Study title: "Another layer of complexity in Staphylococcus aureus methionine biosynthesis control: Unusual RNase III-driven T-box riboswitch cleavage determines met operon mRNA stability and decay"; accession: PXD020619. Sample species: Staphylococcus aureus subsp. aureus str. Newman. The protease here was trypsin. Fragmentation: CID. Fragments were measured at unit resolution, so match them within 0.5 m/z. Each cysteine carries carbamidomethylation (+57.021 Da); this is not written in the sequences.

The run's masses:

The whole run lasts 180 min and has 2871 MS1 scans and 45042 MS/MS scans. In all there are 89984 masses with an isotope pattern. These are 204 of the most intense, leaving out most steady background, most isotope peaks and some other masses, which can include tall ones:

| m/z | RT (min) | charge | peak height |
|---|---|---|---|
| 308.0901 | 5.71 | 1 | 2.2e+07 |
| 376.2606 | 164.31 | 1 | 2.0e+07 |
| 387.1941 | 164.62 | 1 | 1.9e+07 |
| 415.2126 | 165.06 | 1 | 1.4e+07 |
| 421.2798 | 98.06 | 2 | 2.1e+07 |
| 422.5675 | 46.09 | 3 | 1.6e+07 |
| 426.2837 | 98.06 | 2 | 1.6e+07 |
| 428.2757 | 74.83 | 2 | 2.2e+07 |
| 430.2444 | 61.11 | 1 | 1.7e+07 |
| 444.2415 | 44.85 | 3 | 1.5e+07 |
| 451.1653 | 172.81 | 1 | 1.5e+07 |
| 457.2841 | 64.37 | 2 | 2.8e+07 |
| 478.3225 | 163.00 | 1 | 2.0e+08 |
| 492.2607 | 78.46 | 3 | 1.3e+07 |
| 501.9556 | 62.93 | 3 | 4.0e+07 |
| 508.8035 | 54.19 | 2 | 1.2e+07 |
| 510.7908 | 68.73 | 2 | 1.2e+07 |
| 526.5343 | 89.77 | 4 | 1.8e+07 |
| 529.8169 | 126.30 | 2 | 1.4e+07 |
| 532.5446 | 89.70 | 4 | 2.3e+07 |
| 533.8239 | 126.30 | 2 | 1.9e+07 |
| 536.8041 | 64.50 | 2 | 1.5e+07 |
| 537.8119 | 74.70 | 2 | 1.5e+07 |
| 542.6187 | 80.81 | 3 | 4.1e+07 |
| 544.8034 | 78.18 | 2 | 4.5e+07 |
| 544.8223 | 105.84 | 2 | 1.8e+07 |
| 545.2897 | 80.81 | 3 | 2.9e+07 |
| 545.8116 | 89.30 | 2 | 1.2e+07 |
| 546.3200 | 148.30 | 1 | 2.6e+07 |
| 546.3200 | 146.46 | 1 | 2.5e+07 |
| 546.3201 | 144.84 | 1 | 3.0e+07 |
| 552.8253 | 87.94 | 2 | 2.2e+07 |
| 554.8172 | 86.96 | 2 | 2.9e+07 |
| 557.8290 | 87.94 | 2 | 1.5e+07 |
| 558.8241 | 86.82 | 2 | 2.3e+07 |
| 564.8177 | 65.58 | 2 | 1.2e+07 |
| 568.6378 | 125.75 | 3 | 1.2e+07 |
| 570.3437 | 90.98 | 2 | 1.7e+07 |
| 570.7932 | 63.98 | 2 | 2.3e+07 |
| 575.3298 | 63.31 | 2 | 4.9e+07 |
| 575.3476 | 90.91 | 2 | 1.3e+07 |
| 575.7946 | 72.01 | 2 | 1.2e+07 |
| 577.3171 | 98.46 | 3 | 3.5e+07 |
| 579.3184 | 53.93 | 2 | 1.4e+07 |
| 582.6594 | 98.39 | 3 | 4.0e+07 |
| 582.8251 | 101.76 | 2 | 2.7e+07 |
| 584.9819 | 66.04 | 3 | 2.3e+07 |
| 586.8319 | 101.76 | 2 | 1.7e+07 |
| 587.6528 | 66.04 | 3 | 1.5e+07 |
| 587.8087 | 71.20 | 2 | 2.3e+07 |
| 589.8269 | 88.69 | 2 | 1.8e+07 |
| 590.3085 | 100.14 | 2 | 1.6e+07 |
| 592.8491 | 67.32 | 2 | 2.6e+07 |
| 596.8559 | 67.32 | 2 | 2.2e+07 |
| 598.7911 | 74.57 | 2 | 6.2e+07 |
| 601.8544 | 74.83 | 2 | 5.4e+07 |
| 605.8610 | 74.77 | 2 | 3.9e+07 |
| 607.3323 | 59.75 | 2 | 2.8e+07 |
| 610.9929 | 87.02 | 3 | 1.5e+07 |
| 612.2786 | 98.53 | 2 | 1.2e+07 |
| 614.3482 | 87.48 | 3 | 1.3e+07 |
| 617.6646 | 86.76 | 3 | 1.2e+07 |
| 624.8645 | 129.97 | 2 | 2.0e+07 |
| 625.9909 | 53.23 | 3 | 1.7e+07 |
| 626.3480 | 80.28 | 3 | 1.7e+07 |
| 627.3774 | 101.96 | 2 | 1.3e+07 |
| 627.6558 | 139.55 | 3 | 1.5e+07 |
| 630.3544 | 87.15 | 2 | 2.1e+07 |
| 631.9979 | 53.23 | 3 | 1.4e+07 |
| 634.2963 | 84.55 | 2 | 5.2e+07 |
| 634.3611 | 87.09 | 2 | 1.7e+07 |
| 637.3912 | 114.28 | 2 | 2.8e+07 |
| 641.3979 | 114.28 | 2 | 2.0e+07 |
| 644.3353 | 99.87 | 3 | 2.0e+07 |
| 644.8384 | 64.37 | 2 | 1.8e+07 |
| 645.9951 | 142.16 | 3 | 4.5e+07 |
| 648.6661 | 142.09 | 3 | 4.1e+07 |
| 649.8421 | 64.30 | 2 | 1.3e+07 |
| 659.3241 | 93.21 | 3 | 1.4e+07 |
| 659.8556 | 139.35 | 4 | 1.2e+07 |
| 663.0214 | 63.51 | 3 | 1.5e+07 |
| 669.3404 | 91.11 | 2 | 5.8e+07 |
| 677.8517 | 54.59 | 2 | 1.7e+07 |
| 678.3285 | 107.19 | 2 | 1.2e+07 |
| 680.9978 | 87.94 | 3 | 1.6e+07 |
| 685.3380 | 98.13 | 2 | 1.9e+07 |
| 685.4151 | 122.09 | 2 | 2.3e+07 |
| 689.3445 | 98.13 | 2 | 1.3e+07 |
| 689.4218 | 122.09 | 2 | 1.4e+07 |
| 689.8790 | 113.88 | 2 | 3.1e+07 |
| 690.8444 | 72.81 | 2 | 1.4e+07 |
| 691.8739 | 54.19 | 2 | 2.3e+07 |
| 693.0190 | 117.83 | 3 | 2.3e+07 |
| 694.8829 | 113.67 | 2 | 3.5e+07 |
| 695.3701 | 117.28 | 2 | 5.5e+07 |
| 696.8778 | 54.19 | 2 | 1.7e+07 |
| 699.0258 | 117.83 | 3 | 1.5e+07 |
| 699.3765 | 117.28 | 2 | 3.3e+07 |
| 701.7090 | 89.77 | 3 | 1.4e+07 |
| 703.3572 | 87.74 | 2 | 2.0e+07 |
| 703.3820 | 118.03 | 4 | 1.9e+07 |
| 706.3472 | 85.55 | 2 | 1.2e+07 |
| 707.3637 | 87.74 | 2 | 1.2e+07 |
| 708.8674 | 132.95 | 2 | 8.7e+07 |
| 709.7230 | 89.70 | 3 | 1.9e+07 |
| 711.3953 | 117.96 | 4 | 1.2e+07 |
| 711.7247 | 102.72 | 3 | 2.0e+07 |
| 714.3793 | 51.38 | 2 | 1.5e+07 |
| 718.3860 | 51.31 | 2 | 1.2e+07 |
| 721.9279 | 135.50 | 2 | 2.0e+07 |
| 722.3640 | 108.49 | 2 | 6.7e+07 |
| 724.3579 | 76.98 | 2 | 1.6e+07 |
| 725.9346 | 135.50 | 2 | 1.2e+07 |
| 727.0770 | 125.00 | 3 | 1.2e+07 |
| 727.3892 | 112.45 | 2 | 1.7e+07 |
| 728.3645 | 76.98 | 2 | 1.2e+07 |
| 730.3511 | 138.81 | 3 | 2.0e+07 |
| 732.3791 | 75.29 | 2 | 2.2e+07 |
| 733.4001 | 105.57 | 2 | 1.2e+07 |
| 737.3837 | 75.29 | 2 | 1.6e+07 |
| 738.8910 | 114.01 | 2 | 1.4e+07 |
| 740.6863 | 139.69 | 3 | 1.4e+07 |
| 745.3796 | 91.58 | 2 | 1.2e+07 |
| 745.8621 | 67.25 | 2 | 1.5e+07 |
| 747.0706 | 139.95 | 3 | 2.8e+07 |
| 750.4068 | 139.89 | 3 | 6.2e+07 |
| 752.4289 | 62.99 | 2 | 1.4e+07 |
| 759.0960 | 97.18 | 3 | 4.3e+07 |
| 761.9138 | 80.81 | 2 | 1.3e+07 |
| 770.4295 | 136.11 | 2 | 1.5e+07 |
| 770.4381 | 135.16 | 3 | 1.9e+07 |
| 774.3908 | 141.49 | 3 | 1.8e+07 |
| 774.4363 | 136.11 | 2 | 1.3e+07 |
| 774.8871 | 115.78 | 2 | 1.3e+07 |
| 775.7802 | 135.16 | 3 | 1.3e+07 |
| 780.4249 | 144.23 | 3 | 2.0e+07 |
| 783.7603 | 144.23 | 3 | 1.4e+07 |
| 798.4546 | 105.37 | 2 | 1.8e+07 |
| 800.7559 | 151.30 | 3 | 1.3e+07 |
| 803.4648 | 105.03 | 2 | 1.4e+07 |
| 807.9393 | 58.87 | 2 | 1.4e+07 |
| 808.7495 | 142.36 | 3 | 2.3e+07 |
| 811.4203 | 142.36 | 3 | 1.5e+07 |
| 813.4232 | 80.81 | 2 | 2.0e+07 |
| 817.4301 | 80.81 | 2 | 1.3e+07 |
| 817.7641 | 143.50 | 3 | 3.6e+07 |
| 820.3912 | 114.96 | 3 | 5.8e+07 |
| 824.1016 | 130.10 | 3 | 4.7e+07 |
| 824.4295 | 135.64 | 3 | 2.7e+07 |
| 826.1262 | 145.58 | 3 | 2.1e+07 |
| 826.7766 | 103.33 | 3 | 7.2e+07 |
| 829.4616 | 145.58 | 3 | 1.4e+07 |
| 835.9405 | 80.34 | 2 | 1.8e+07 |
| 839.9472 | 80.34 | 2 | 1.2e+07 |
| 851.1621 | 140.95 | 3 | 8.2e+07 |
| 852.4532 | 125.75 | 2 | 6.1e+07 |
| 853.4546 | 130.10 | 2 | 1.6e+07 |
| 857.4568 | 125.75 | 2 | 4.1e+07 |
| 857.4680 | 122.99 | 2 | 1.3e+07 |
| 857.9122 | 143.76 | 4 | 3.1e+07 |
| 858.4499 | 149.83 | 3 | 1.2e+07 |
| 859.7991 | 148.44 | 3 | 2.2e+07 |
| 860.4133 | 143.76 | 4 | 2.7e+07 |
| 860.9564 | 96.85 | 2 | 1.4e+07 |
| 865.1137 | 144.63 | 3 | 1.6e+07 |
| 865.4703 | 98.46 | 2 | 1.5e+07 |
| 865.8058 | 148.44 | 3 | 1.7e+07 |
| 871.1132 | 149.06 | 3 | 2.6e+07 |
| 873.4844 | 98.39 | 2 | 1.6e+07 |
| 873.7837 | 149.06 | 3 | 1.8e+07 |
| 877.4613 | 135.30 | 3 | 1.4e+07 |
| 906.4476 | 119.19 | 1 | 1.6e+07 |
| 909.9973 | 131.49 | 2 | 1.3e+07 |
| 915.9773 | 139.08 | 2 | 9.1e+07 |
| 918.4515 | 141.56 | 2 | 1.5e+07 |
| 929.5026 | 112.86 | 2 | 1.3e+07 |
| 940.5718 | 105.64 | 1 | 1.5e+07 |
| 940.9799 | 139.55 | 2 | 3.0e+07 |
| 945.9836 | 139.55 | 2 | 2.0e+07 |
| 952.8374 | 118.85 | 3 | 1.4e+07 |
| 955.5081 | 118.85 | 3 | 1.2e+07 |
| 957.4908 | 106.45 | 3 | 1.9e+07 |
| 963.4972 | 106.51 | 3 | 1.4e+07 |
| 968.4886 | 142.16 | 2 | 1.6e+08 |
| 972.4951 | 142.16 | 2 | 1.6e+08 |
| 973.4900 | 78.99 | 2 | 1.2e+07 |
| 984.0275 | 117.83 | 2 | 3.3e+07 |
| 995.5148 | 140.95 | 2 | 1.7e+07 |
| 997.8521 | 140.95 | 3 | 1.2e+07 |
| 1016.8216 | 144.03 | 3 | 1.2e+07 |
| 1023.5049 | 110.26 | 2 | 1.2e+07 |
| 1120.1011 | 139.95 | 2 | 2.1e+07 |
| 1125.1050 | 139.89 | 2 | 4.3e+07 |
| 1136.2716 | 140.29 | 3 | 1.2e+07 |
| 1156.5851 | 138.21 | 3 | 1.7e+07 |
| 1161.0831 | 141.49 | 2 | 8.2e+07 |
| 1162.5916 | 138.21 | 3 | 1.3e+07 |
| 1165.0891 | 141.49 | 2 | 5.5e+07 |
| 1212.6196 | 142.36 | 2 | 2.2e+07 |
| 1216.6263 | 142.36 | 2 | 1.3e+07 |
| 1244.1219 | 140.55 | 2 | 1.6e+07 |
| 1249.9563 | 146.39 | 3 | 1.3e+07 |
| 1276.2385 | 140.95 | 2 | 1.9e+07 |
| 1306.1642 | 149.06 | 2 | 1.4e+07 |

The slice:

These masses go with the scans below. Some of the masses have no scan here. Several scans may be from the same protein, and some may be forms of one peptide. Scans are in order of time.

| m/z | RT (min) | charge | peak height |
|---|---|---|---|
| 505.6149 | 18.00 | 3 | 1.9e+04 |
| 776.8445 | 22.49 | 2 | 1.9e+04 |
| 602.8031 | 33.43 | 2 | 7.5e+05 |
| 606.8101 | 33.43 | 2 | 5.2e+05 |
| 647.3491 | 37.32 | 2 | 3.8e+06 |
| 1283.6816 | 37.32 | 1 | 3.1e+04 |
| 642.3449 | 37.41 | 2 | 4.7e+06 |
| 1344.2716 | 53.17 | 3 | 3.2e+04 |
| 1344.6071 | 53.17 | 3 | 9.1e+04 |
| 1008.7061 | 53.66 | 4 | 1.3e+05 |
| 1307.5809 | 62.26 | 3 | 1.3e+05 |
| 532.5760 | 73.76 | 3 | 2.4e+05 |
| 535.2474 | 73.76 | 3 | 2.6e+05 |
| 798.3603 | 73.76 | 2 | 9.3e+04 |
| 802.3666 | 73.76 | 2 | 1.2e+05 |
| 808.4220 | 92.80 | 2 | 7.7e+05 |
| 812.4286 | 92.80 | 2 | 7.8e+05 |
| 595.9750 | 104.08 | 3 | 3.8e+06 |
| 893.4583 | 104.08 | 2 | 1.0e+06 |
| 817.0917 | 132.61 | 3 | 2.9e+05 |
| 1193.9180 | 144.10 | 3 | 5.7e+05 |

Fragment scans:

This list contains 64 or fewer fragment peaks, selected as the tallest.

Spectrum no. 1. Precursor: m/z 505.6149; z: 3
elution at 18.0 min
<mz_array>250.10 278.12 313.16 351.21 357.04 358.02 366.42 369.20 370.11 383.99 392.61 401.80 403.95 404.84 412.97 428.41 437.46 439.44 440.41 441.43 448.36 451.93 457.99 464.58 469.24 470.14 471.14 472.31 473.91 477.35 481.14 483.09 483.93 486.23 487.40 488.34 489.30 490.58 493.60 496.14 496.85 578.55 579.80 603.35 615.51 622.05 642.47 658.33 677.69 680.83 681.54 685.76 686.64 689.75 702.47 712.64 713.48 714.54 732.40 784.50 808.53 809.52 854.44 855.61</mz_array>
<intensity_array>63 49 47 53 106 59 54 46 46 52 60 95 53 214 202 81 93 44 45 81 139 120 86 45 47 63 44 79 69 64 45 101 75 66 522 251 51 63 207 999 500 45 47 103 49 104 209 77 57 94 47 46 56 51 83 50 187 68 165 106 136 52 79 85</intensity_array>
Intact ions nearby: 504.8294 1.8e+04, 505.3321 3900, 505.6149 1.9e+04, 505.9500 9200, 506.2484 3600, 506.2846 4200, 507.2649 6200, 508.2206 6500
Peptide candidates:
#1 K(+8)R(+10)QTQAAAGVEAMK(+8) 99%
Protein: Cell division protein FtsZ (ftsZ, P0A031)
Identified fragments: 401.80 b7++, 428.41 y9++ or b8-H2O++, 437.46 b8++, 486.23 y4+, 615.51 b12++, 642.47 y6+, 680.83 b13++ or y13-H2O++, 713.48 y7+, 784.50 y8+, 855.61 y9+ or b8-H2O+

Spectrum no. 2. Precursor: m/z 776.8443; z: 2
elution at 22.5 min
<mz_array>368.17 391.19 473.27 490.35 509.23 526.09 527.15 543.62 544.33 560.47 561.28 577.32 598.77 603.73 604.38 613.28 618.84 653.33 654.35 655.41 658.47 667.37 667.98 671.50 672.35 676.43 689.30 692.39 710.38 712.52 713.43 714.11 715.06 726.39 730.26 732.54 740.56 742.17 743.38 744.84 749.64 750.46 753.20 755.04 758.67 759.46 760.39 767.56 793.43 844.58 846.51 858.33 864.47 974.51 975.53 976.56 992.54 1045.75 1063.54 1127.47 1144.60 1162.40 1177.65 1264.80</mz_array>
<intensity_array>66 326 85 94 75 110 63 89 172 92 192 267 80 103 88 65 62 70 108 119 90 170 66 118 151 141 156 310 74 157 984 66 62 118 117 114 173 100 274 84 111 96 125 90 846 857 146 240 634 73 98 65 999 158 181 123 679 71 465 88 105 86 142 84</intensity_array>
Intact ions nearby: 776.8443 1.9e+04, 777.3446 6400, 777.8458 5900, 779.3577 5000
Peptide candidates:
#1 SNSSNAQATDSVSER 99%
Protein: Cell division protein FtsZ (ftsZ, P0A031)
Identified fragments: 391.19 y3+, 473.27 b5-NH3+ or y4-NH3+, 490.35 y4+, 544.33 b6-NH3+, 561.28 b6+, 577.32 y5+, 672.35 b7-NH3+, 676.43 y13++, 689.30 b7+, 692.39 y6+, 743.38 b8-NH3+, 793.43 y7+, 864.47 y8+, 974.51 y9-H2O+, 975.53 y9-NH3+, 976.56 y9-NH3+ iso1, 992.54 y9+, 1063.54 y10+, 1144.60 b12-H2O+, 1177.65 y11+

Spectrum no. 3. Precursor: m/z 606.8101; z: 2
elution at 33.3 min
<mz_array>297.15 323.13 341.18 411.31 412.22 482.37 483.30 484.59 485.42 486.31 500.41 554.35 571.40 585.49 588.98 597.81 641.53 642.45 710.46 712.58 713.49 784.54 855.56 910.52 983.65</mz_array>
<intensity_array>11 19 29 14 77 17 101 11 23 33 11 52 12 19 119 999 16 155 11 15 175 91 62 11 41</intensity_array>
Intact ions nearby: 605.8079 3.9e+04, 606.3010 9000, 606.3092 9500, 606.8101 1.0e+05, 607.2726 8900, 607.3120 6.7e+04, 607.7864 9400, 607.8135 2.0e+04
Relative to scan 1, this peptide measures about 302.22 Da lighter. The peaks in common include that scan's y4+, y6+, y7+ and y8+.
Peptide candidates:
#1 QTQAAAGVEAMK(+8) 99%
Protein: Cell division protein FtsZ (ftsZ, P0A031)
Identified fragments: 341.18 b3-NH3+, 411.31 b4-H2O+, 412.22 b4-NH3+, 482.37 b5-H2O+, 483.30 b5-NH3+, 486.31 y4+, 554.35 b6-NH3+, 571.40 b6+, 597.81 parent-H2O++, 642.45 y6+, 710.46 b8-NH3+, 713.49 y7+, 784.54 y8+, 855.56 y9+, 983.65 y10+

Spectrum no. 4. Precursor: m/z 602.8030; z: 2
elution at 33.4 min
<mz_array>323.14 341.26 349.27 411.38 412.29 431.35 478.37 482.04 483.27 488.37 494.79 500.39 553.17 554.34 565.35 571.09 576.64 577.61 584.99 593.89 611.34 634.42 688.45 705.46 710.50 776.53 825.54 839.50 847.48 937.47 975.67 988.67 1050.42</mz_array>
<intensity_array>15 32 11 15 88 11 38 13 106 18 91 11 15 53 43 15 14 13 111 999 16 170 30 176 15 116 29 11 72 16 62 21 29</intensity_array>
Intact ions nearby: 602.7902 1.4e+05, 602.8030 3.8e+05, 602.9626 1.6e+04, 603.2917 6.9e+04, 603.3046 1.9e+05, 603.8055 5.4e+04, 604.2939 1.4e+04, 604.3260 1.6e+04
Relative to scan 3, this peptide measures about 8.01 Da lighter. Shifted by that mass: scan 3's y4+ to 478.37, y6+ to 634.42, y7+ to 705.46, y8+ to 776.53, y9+ to 847.48.
Peptide candidates:
#1 QTQAAAGVEAMK 99%
Protein: Cell division protein FtsZ (ftsZ, P0A031)
Identified fragments: 341.26 b3-NH3+, 349.27 y3+, 412.29 b4-NH3+, 478.37 y4+, 483.27 b5-NH3+, 500.39 b5+, 554.34 b6-NH3+, 593.89 parent-H2O++, 634.42 y6+, 688.45 y7-NH3+, 705.46 y7+, 776.53 y8+, 847.48 y9+, 975.67 y10+

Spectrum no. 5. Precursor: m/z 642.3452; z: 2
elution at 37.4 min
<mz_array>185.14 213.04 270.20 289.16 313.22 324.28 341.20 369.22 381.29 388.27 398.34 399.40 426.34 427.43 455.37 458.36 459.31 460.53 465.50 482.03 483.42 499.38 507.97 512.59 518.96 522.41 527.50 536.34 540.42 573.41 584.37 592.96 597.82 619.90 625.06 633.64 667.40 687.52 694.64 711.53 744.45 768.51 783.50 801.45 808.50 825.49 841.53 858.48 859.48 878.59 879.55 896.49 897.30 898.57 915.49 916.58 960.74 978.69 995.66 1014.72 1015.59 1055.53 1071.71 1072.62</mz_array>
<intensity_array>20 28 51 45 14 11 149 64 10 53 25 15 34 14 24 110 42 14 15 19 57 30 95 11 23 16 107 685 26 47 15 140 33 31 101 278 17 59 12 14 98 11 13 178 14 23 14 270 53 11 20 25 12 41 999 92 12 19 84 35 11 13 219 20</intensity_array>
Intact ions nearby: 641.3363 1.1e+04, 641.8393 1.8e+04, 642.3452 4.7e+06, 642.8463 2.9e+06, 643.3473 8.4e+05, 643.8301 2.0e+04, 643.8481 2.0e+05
Peptide candidates:
#1 VIGVGGGGNNAVNR 99%
Protein: Cell division protein FtsZ (ftsZ, P0A031)
Identified fragments: 185.14 a2+, 270.20 b3+, 289.16 y2+, 341.20 a4+, 369.22 b4+, 388.27 y3+, 398.34 a5+, 426.34 b5+, 455.37 a6+, 458.36 y10++, 459.31 y4+, 483.42 b6+, 507.97 y11++, 536.34 y12++, 540.42 b7+, 573.41 y5+, 592.96 y13++, 633.64 parent-H2O++, 687.52 y6+, 744.45 y7+, 801.45 y8+, 825.49 b10+, 858.48 y9+, 859.48 y9+ iso1, 896.49 b11+, 897.30 b11+ iso1, 898.57 y10-NH3+, 915.49 y10+, 916.58 y10+ iso1, 995.66 b12+, 1071.71 y12+, 1072.62 y12+ iso1

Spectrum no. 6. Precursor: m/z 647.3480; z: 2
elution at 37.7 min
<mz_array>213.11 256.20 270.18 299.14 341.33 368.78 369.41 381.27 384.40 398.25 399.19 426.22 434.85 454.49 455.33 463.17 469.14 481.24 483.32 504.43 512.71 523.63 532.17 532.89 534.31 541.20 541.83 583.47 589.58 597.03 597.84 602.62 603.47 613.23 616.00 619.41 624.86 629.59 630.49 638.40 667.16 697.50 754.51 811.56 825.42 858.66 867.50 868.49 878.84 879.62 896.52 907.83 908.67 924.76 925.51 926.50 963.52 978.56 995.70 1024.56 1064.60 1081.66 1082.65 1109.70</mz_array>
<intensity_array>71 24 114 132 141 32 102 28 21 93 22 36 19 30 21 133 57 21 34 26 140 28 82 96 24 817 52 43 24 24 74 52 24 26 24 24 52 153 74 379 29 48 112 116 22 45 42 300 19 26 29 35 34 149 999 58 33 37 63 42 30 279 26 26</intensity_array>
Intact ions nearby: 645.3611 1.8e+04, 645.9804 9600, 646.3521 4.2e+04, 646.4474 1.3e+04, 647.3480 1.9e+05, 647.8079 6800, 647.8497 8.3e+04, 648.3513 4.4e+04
Against scan 5, this peptide measures about 10.01 Da heavier. The peaks in common include scan 5's b3+, b4+, b5+, b6+, b10+, b11+ and b12+. Moved by the same mass: scan 5's y2+ to 299.14, y3+ to 398.25, y4+ to 469.14, y5+ to 583.47, y6+ to 697.50.
Peptide candidates:
#1 VIGVGGGGNNAVNR(+10) 99%
Protein: Cell division protein FtsZ (ftsZ, P0A031)
Identified fragments: 213.11 b2+, 270.18 b3+, 299.14 y2+, 341.33 a4+, 369.41 b4+, 381.27 y3-NH3+, 398.25 y3+, 399.19 y3+ iso1, 426.22 b5+, 463.17 y10++, 469.14 y4+, 483.32 b6+, 512.71 y11++, 541.20 y12++, 583.47 y5+, 638.40 parent-H2O++, 697.50 y6+, 754.51 y7+, 811.56 y8+, 825.42 b10+, 868.49 y9+, 879.62 b11-NH3+, 896.52 b11+, 925.51 y10+, 926.50 y10+ iso1, 978.56 b12-NH3+, 995.70 b12+, 1024.56 y11+, 1064.60 y12-NH3+, 1081.66 y12+, 1082.65 y12+ iso1, 1109.70 b13+

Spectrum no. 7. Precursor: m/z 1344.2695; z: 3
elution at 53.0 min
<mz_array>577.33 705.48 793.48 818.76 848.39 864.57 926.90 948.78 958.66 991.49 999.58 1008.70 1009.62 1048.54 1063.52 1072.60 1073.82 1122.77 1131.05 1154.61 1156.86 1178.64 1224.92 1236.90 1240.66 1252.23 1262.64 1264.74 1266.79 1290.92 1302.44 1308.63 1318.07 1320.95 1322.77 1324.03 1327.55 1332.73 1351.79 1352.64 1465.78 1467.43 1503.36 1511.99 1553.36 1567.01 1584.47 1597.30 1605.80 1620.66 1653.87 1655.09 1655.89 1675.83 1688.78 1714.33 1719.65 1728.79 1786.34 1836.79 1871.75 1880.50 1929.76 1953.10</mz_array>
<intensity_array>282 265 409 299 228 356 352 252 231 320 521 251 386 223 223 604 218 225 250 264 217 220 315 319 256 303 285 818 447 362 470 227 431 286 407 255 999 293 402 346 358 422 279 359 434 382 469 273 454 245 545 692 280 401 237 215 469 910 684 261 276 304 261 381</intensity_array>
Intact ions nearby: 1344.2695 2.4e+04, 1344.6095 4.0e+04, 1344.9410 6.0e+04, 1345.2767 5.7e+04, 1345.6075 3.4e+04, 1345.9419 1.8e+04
Against scan 2, the neutral mass is about 2478.11 Da heavier. The peaks in common include scan 2's y5+, y7+, y8+ and y10+.
Peptide candidates:
#1 KSGSTGFGTSVNTSSNATSKDESFTSNSSNAQATDSVSER 90%
Protein: Cell division protein FtsZ (ftsZ, P0A031)
Identified fragments: 577.33 y5+, 705.48 b8-NH3+, 793.48 y7+, 864.57 y8+, 1009.62 b11+, 1063.52 y10+, 1072.60 b22++, 1224.92 y23++ or y36+++, 1264.74 y12+, 1351.79 y13+, 1352.64 y13+ iso1, 1465.78 y14+, 1511.99 y29++, 1584.47 b32++, 1653.87 y16+, 1836.79 y36++

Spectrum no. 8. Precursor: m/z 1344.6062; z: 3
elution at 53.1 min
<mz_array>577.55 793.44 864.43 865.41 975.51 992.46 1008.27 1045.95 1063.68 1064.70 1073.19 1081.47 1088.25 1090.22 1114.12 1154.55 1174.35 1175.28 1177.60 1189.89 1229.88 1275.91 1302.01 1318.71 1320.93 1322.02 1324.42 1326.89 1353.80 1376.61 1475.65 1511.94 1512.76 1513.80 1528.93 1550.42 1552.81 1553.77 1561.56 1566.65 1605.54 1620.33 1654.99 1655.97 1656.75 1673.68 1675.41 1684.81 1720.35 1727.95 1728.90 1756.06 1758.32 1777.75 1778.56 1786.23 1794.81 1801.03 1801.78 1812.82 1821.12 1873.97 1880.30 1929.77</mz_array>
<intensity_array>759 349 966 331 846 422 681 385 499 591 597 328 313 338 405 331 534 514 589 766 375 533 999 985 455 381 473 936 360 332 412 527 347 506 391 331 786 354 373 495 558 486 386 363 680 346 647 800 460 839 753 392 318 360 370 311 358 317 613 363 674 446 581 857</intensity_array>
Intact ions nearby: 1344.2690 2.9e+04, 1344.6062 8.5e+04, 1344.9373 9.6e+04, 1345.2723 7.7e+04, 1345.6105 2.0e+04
Peptide candidates:
#1 KSGSTGFGTSVNTSSNATSKDESFTSNSSNAQATDSVSER at M+1 45%
#2 KSGSTGFGTSVNTSSNATSKDESFTSN(deam)SSNAQATDSVSER 15%
#3 KSGSTGFGTSVNTSSN(deam)ATSKDESFTSNSSNAQATDSVSER 10%
#4 KSGSTGFGTSVN(deam)TSSNATSKDESFTSNSSNAQATDSVSER 10%
#5 other 20%
Protein: Cell division protein FtsZ (ftsZ, P0A031), if the peptide is right
Identified fragments (first sequence): 793.44 y7+, 864.43 y8+, 865.41 y8+ iso1, 992.46 y9+, 1008.27 b21++ or y29+++, 1063.68 y10+ or b22-H2O++, 1174.35 y22++, 1177.60 y11+, 1189.89 b24++, 1511.94 y29++, 1552.81 y15+, 1553.77 y15+ iso1, 1561.56 y30++, 1684.81 b18+, 1727.95 b35++, 1786.23 y35++, 1821.12 b37++, 1880.30 y37++

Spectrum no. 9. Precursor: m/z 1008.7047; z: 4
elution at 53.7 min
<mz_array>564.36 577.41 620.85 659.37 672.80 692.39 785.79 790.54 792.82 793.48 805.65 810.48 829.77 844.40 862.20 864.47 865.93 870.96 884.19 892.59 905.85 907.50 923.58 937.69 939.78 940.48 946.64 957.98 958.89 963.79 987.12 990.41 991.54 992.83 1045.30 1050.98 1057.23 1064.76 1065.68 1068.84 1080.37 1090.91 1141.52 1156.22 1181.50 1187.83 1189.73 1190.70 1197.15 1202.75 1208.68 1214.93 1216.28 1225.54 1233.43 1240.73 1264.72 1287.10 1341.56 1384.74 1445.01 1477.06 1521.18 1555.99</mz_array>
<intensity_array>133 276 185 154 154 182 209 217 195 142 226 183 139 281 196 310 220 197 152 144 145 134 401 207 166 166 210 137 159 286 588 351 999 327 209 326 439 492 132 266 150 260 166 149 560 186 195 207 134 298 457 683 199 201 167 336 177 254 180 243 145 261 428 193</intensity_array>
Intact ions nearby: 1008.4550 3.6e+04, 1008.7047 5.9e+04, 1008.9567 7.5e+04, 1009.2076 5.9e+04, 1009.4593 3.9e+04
Peptide candidates:
#1 KSGSTGFGTSVNTSSNATSKDESFTSNSSNAQATDSVSER at M+1 45%
#2 KSGSTGFGTSVN(deam)TSSNATSKDESFTSNSSNAQATDSVSER 25%
#3 KSGSTGFGTSVNTSSN(deam)ATSKDESFTSNSSNAQATDSVSER 10%
#4 other 20%
Protein: Cell division protein FtsZ (ftsZ, P0A031), if the peptide is right
Identified fragments (first sequence): 577.41 y5+, 692.39 y6+, 793.48 y7+, 864.47 y8+, 892.59 b10-H2O+, 990.41 b30+++, 991.54 b11-H2O+, 992.83 y9+, 1181.50 b36+++, 1189.73 b24++, 1264.72 y12+

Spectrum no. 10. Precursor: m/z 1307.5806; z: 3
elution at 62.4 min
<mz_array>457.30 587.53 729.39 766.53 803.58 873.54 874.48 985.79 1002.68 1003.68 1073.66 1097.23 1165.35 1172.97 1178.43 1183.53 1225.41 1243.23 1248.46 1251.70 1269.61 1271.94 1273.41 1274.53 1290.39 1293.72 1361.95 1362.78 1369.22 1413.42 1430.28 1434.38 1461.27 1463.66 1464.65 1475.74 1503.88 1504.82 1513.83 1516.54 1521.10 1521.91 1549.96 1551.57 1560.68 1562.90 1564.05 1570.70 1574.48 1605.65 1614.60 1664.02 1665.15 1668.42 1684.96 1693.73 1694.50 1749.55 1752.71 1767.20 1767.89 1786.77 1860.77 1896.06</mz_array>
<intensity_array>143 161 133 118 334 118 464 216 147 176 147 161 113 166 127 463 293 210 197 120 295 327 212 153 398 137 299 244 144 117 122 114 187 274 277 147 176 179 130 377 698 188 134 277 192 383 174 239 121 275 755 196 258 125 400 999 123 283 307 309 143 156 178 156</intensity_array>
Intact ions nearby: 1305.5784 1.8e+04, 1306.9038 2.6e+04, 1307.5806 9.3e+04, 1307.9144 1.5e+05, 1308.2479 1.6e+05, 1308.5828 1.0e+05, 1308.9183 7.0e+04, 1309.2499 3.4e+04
Peptide candidates:
#1 SGSTGFGTSVNTSSNATSK(+8)DESFTSNSSNAQATDSVSER(+10) 90%
Protein: Cell division protein FtsZ (ftsZ, P0A031)
Identified fragments: 587.53 y5+, 803.58 y7+, 874.48 y8+, 1002.68 y9+, 1003.68 b21-H2O++, 1073.66 y10+, 1183.53 y22++ or b13+, 1271.94 b26-H2O++, 1361.95 y13+, 1362.78 y13+ iso1, 1413.42 y27++, 1463.66 y28++, 1475.74 y14+, 1521.10 y29++, 1562.90 y15+, 1564.05 y15+ iso1, 1570.70 y30++, 1664.02 y16+

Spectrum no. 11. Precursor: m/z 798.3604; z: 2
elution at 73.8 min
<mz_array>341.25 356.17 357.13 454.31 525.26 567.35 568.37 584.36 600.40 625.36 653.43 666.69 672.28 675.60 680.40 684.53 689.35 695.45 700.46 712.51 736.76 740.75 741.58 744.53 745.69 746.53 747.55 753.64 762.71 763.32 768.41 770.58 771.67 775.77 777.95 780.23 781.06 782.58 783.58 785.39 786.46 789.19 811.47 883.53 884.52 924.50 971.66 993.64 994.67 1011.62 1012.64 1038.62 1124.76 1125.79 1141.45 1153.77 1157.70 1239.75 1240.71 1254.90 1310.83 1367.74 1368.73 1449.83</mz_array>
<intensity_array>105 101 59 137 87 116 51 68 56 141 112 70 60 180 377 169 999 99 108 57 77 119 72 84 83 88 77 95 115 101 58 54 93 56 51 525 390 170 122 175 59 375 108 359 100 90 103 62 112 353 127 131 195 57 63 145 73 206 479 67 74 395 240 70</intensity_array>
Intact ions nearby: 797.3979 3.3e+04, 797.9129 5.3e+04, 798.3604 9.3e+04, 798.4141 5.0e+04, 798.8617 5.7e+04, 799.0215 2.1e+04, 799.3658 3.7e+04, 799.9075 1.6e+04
Peptide candidates:
#1 AFHSDNLGEWYEK 99%
Protein: Ornithine aminotransferase 2 (rocD2, P60297)
Identified fragments: 356.17 b3+, 625.36 y4+, 672.28 b6+, 680.40 y11-H2O++, 689.35 y11++, 763.32 y12++, 768.41 b7-NH3+, 785.39 b7+, 786.46 b7+ iso1, 789.19 parent-H2O++, 811.47 y6+, 924.50 y7+, 971.66 b9+, 1038.62 y8+, 1153.77 y9+, 1157.70 b10+, 1240.71 y10+, 1449.83 b12+

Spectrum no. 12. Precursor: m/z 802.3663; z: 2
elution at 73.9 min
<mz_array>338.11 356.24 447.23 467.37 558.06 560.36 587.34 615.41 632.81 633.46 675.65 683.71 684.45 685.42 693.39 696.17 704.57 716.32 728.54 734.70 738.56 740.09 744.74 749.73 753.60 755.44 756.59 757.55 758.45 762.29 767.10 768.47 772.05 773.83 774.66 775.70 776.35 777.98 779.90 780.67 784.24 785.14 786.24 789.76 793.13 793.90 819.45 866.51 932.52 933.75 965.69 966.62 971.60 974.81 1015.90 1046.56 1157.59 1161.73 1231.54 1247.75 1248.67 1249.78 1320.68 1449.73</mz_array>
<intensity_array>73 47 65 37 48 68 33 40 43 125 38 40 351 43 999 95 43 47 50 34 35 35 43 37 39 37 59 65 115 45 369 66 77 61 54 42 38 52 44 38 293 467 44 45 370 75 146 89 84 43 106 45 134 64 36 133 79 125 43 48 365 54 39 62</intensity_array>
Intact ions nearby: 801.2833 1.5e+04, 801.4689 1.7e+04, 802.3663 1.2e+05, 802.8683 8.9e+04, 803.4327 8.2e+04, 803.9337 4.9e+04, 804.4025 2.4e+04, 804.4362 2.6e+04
Relative to scan 11, this peptide measures about 8.01 Da heavier. Recurring here: that scan's b3+, b7+, b9+, b10+ and b12+. Shifted by that mass: that scan's y4+ to 633.46, y6+ to 819.45, y7+ to 932.52, y8+ to 1046.56, y9+ to 1161.73.
Peptide candidates:
#1 AFHSDNLGEWYEK(+8) 99%
Protein: Ornithine aminotransferase 2 (rocD2, P60297)
Identified fragments: 338.11 b3-H2O+, 356.24 b3+, 447.23 y3+, 615.41 y4-H2O+, 633.46 y4+, 684.45 y11-H2O++, 693.39 y11++, 762.29 y5+, 767.10 y12++, 768.47 b7-NH3+, 785.14 b7+, 786.24 b7+ iso1, 793.13 parent-H2O++, 819.45 y6+, 932.52 y7+, 971.60 b9+, 1046.56 y8+, 1157.59 b10+, 1161.73 y9+, 1231.54 y10-NH3+, 1248.67 y10+, 1249.78 y10+ iso1, 1320.68 b11+, 1449.73 b12+

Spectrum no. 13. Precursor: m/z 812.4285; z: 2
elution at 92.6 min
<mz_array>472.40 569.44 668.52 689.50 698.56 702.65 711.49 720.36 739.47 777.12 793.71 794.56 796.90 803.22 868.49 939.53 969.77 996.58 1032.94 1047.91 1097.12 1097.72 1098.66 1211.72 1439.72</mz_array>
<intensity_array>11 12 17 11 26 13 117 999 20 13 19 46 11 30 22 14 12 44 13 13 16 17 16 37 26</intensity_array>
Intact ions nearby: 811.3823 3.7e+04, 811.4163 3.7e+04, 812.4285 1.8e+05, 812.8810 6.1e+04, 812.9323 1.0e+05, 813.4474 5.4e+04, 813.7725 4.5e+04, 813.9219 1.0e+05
Peptide candidates:
#1 ALPMNTGAEAVETALK(+8) 99%
Protein: Ornithine aminotransferase 2 (rocD2, P60297)
Identified fragments: 569.44 y5+, 711.49 y14-H2O++, 720.36 y14++, 996.58 y10+, 1211.72 y12+, 1439.72 y14+

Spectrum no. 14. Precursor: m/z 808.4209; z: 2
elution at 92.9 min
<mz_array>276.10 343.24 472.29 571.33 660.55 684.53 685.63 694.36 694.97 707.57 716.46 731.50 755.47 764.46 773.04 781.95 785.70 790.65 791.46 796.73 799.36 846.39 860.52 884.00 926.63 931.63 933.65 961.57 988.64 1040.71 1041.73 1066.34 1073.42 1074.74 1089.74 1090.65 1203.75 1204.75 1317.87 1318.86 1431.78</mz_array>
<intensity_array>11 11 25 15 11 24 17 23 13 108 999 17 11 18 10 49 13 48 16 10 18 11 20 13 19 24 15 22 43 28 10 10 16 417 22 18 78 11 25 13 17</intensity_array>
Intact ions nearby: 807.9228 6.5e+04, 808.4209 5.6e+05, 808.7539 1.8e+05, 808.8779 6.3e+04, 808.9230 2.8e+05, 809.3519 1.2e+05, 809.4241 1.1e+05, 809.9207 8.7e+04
Against scan 13, this peptide measures about 8.02 Da lighter. Moved by the same mass, divided by the ion's charge: scan 13's y10+ to 988.64, y12+ to 1203.75, y14++ to 716.46.
Peptide candidates:
#1 ALPMNTGAEAVETALK 99%
Protein: Ornithine aminotransferase 2 (rocD2, P60297)
Identified fragments: 707.57 y14-H2O++, 716.46 y14++, 731.50 y7+, 931.63 y9+, 988.64 y10+, 1089.74 y11+, 1090.65 y11+ iso1, 1203.75 y12+, 1204.75 y12+ iso1, 1317.87 y13-NH3+, 1318.86 y13-NH3+ iso1

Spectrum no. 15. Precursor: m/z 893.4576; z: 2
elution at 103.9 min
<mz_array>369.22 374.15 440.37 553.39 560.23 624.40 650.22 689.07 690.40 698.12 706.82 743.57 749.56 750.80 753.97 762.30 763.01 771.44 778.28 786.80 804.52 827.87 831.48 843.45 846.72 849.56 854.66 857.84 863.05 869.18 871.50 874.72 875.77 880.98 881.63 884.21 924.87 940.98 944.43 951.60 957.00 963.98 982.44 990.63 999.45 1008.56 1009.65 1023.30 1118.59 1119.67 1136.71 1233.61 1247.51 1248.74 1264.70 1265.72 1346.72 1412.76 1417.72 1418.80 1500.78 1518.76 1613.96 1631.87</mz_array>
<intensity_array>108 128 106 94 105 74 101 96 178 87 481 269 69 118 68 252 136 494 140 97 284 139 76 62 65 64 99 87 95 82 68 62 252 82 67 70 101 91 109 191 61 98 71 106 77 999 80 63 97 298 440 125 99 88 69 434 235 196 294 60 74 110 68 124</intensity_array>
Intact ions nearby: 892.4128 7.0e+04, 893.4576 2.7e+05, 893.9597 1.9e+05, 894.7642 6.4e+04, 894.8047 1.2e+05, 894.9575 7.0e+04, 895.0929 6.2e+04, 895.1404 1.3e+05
Peptide candidates:
#1 MLEFEQGFNHLATLK(+8) 99%
Protein: Cell division protein FtsZ (ftsZ, P0A031)
Identified fragments: 369.22 y3+, 374.15 b3+, 440.37 y4+, 553.39 y5+, 624.40 y11-H2O++, 650.22 b5+, 690.40 y6+, 706.82 y12++, 771.44 y13++, 778.28 b6+, 804.52 y7+, 951.60 y8+, 982.44 b8+, 990.63 y9-H2O+, 1008.56 y9+, 1009.65 y9+ iso1, 1118.59 y10-H2O+, 1119.67 y10-NH3+, 1136.71 y10+, 1233.61 b10+, 1265.72 y11+, 1346.72 b11+, 1412.76 y12+, 1417.72 b12+, 1418.80 b12+ iso1, 1500.78 b13-H2O+, 1518.76 b13+, 1613.96 b14-H2O+, 1631.87 b14+

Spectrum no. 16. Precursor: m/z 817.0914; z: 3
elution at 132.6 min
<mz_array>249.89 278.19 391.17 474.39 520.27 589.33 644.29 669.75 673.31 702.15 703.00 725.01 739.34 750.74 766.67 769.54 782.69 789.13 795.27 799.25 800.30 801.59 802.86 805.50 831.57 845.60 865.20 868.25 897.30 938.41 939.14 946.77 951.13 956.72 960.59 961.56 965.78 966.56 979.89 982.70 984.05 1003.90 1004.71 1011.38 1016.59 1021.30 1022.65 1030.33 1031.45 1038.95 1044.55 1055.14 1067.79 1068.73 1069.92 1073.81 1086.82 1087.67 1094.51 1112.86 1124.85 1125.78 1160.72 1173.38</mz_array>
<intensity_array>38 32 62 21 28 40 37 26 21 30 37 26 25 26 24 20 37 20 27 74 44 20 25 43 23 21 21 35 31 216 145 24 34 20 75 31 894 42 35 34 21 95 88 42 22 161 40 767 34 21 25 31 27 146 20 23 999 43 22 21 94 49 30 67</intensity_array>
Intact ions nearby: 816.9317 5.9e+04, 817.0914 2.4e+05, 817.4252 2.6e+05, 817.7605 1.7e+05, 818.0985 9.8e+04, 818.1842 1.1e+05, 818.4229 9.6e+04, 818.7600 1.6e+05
Peptide candidates:
#1 NYIEPVSDQIIEDNLGGIFGKK 90%
Protein: Glutamyl-aminopeptidase (NWMN_2354, A0A0H3KEZ7)
Identified fragments: 278.19 b2+, 391.17 b3+, 520.27 b4+, 766.67 y14++, 801.59 y8-H2O+, 965.78 y18++, 1021.30 y19-H2O++, 1030.33 y19++, 1086.82 y20++

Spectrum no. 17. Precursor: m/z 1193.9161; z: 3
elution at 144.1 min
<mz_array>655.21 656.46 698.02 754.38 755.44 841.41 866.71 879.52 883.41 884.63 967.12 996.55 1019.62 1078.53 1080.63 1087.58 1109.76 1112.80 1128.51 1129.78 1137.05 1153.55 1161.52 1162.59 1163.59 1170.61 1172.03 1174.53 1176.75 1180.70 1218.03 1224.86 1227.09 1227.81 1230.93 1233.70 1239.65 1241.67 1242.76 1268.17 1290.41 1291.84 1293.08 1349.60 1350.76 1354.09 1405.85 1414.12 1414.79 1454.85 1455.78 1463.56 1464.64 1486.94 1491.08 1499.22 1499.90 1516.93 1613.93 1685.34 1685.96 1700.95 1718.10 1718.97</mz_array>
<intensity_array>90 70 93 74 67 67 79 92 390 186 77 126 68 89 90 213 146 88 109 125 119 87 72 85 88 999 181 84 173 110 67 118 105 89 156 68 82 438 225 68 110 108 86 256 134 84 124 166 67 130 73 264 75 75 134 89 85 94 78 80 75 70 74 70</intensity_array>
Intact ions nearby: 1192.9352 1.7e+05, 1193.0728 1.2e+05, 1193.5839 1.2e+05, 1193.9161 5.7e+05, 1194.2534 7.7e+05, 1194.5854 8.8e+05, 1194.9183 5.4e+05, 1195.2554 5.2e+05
Peptide candidates:
#1 K(+8)ADDTFSNIQLPFYTLSDYNELIEVAENEGK(+8) 90%
Protein: Orotate phosphoribosyltransferase (pyrE, P65916)
Identified fragments: 655.21 y6+, 754.38 y7+, 883.41 y8+, 996.55 y9+, 1109.76 y10+, 1128.51 b10+, 1162.59 b20-H2O++, 1172.03 b20++, 1227.09 y21++ or b21-H2O++, 1241.67 b11+, 1242.76 b11+ iso1, 1349.60 b23++, 1414.12 b24++, 1463.56 b25++, 1499.22 b26++

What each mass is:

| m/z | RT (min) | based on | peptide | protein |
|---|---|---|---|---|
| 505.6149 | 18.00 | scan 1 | K(+8)R(+10)QTQAAAGVEAMK(+8) | ftsZ |
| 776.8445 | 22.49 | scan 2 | SNSSNAQATDSVSER | ftsZ |
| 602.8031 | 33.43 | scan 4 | QTQAAAGVEAMK | ftsZ |
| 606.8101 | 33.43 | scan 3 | QTQAAAGVEAMK(+8) | ftsZ |
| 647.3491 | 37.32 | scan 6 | VIGVGGGGNNAVNR(+10) | ftsZ |
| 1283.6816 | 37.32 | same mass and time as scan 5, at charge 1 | VIGVGGGGNNAVNR | ftsZ |
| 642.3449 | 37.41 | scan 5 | VIGVGGGGNNAVNR | ftsZ |
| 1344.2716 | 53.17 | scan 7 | KSGSTGFGTSVNTSSNATSKDESFTSNSSNAQATDSVSER | ftsZ |
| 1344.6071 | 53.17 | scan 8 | KSGSTGFGTSVNTSSNATSKDESFTSNSSNAQATDSVSER at M+1 (only a guess) | ftsZ, if the peptide is right |
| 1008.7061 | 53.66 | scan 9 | KSGSTGFGTSVNTSSNATSKDESFTSNSSNAQATDSVSER at M+1 (only a guess) | ftsZ, if the peptide is right |
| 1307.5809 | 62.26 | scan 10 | SGSTGFGTSVNTSSNATSK(+8)DESFTSNSSNAQATDSVSER(+10) | ftsZ |
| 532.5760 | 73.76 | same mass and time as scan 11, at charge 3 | AFHSDNLGEWYEK | rocD2 |
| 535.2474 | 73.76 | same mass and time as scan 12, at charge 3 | AFHSDNLGEWYEK(+8) | rocD2 |
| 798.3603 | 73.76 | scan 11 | AFHSDNLGEWYEK | rocD2 |
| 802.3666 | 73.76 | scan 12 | AFHSDNLGEWYEK(+8) | rocD2 |
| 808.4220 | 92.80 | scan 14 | ALPMNTGAEAVETALK | rocD2 |
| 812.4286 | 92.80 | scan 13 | ALPMNTGAEAVETALK(+8) | rocD2 |
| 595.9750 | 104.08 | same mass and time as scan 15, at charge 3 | MLEFEQGFNHLATLK(+8) | ftsZ |
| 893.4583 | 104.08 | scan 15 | MLEFEQGFNHLATLK(+8) | ftsZ |
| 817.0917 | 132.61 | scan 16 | NYIEPVSDQIIEDNLGGIFGKK | Glutamyl-aminopeptidase (A0A0H3KEZ7) |
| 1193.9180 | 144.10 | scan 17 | K(+8)ADDTFSNIQLPFYTLSDYNELIEVAENEGK(+8) | pyrE |

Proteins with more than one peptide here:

- Scans 1, 2, 3, 4, 5, 6, 7, 10 and 15: 7 peptides of Cell division protein FtsZ (ftsZ, P0A031). These scans cover residues 1-29, 142-155 and 325-364 of its 390 residues. Scans 8 and 9 may belong here too.
- Scans 11, 12, 13 and 14: 2 peptides of Ornithine aminotransferase 2 (rocD2, P60297). These scans cover residues 78-90 and 100-115 of its 396 residues.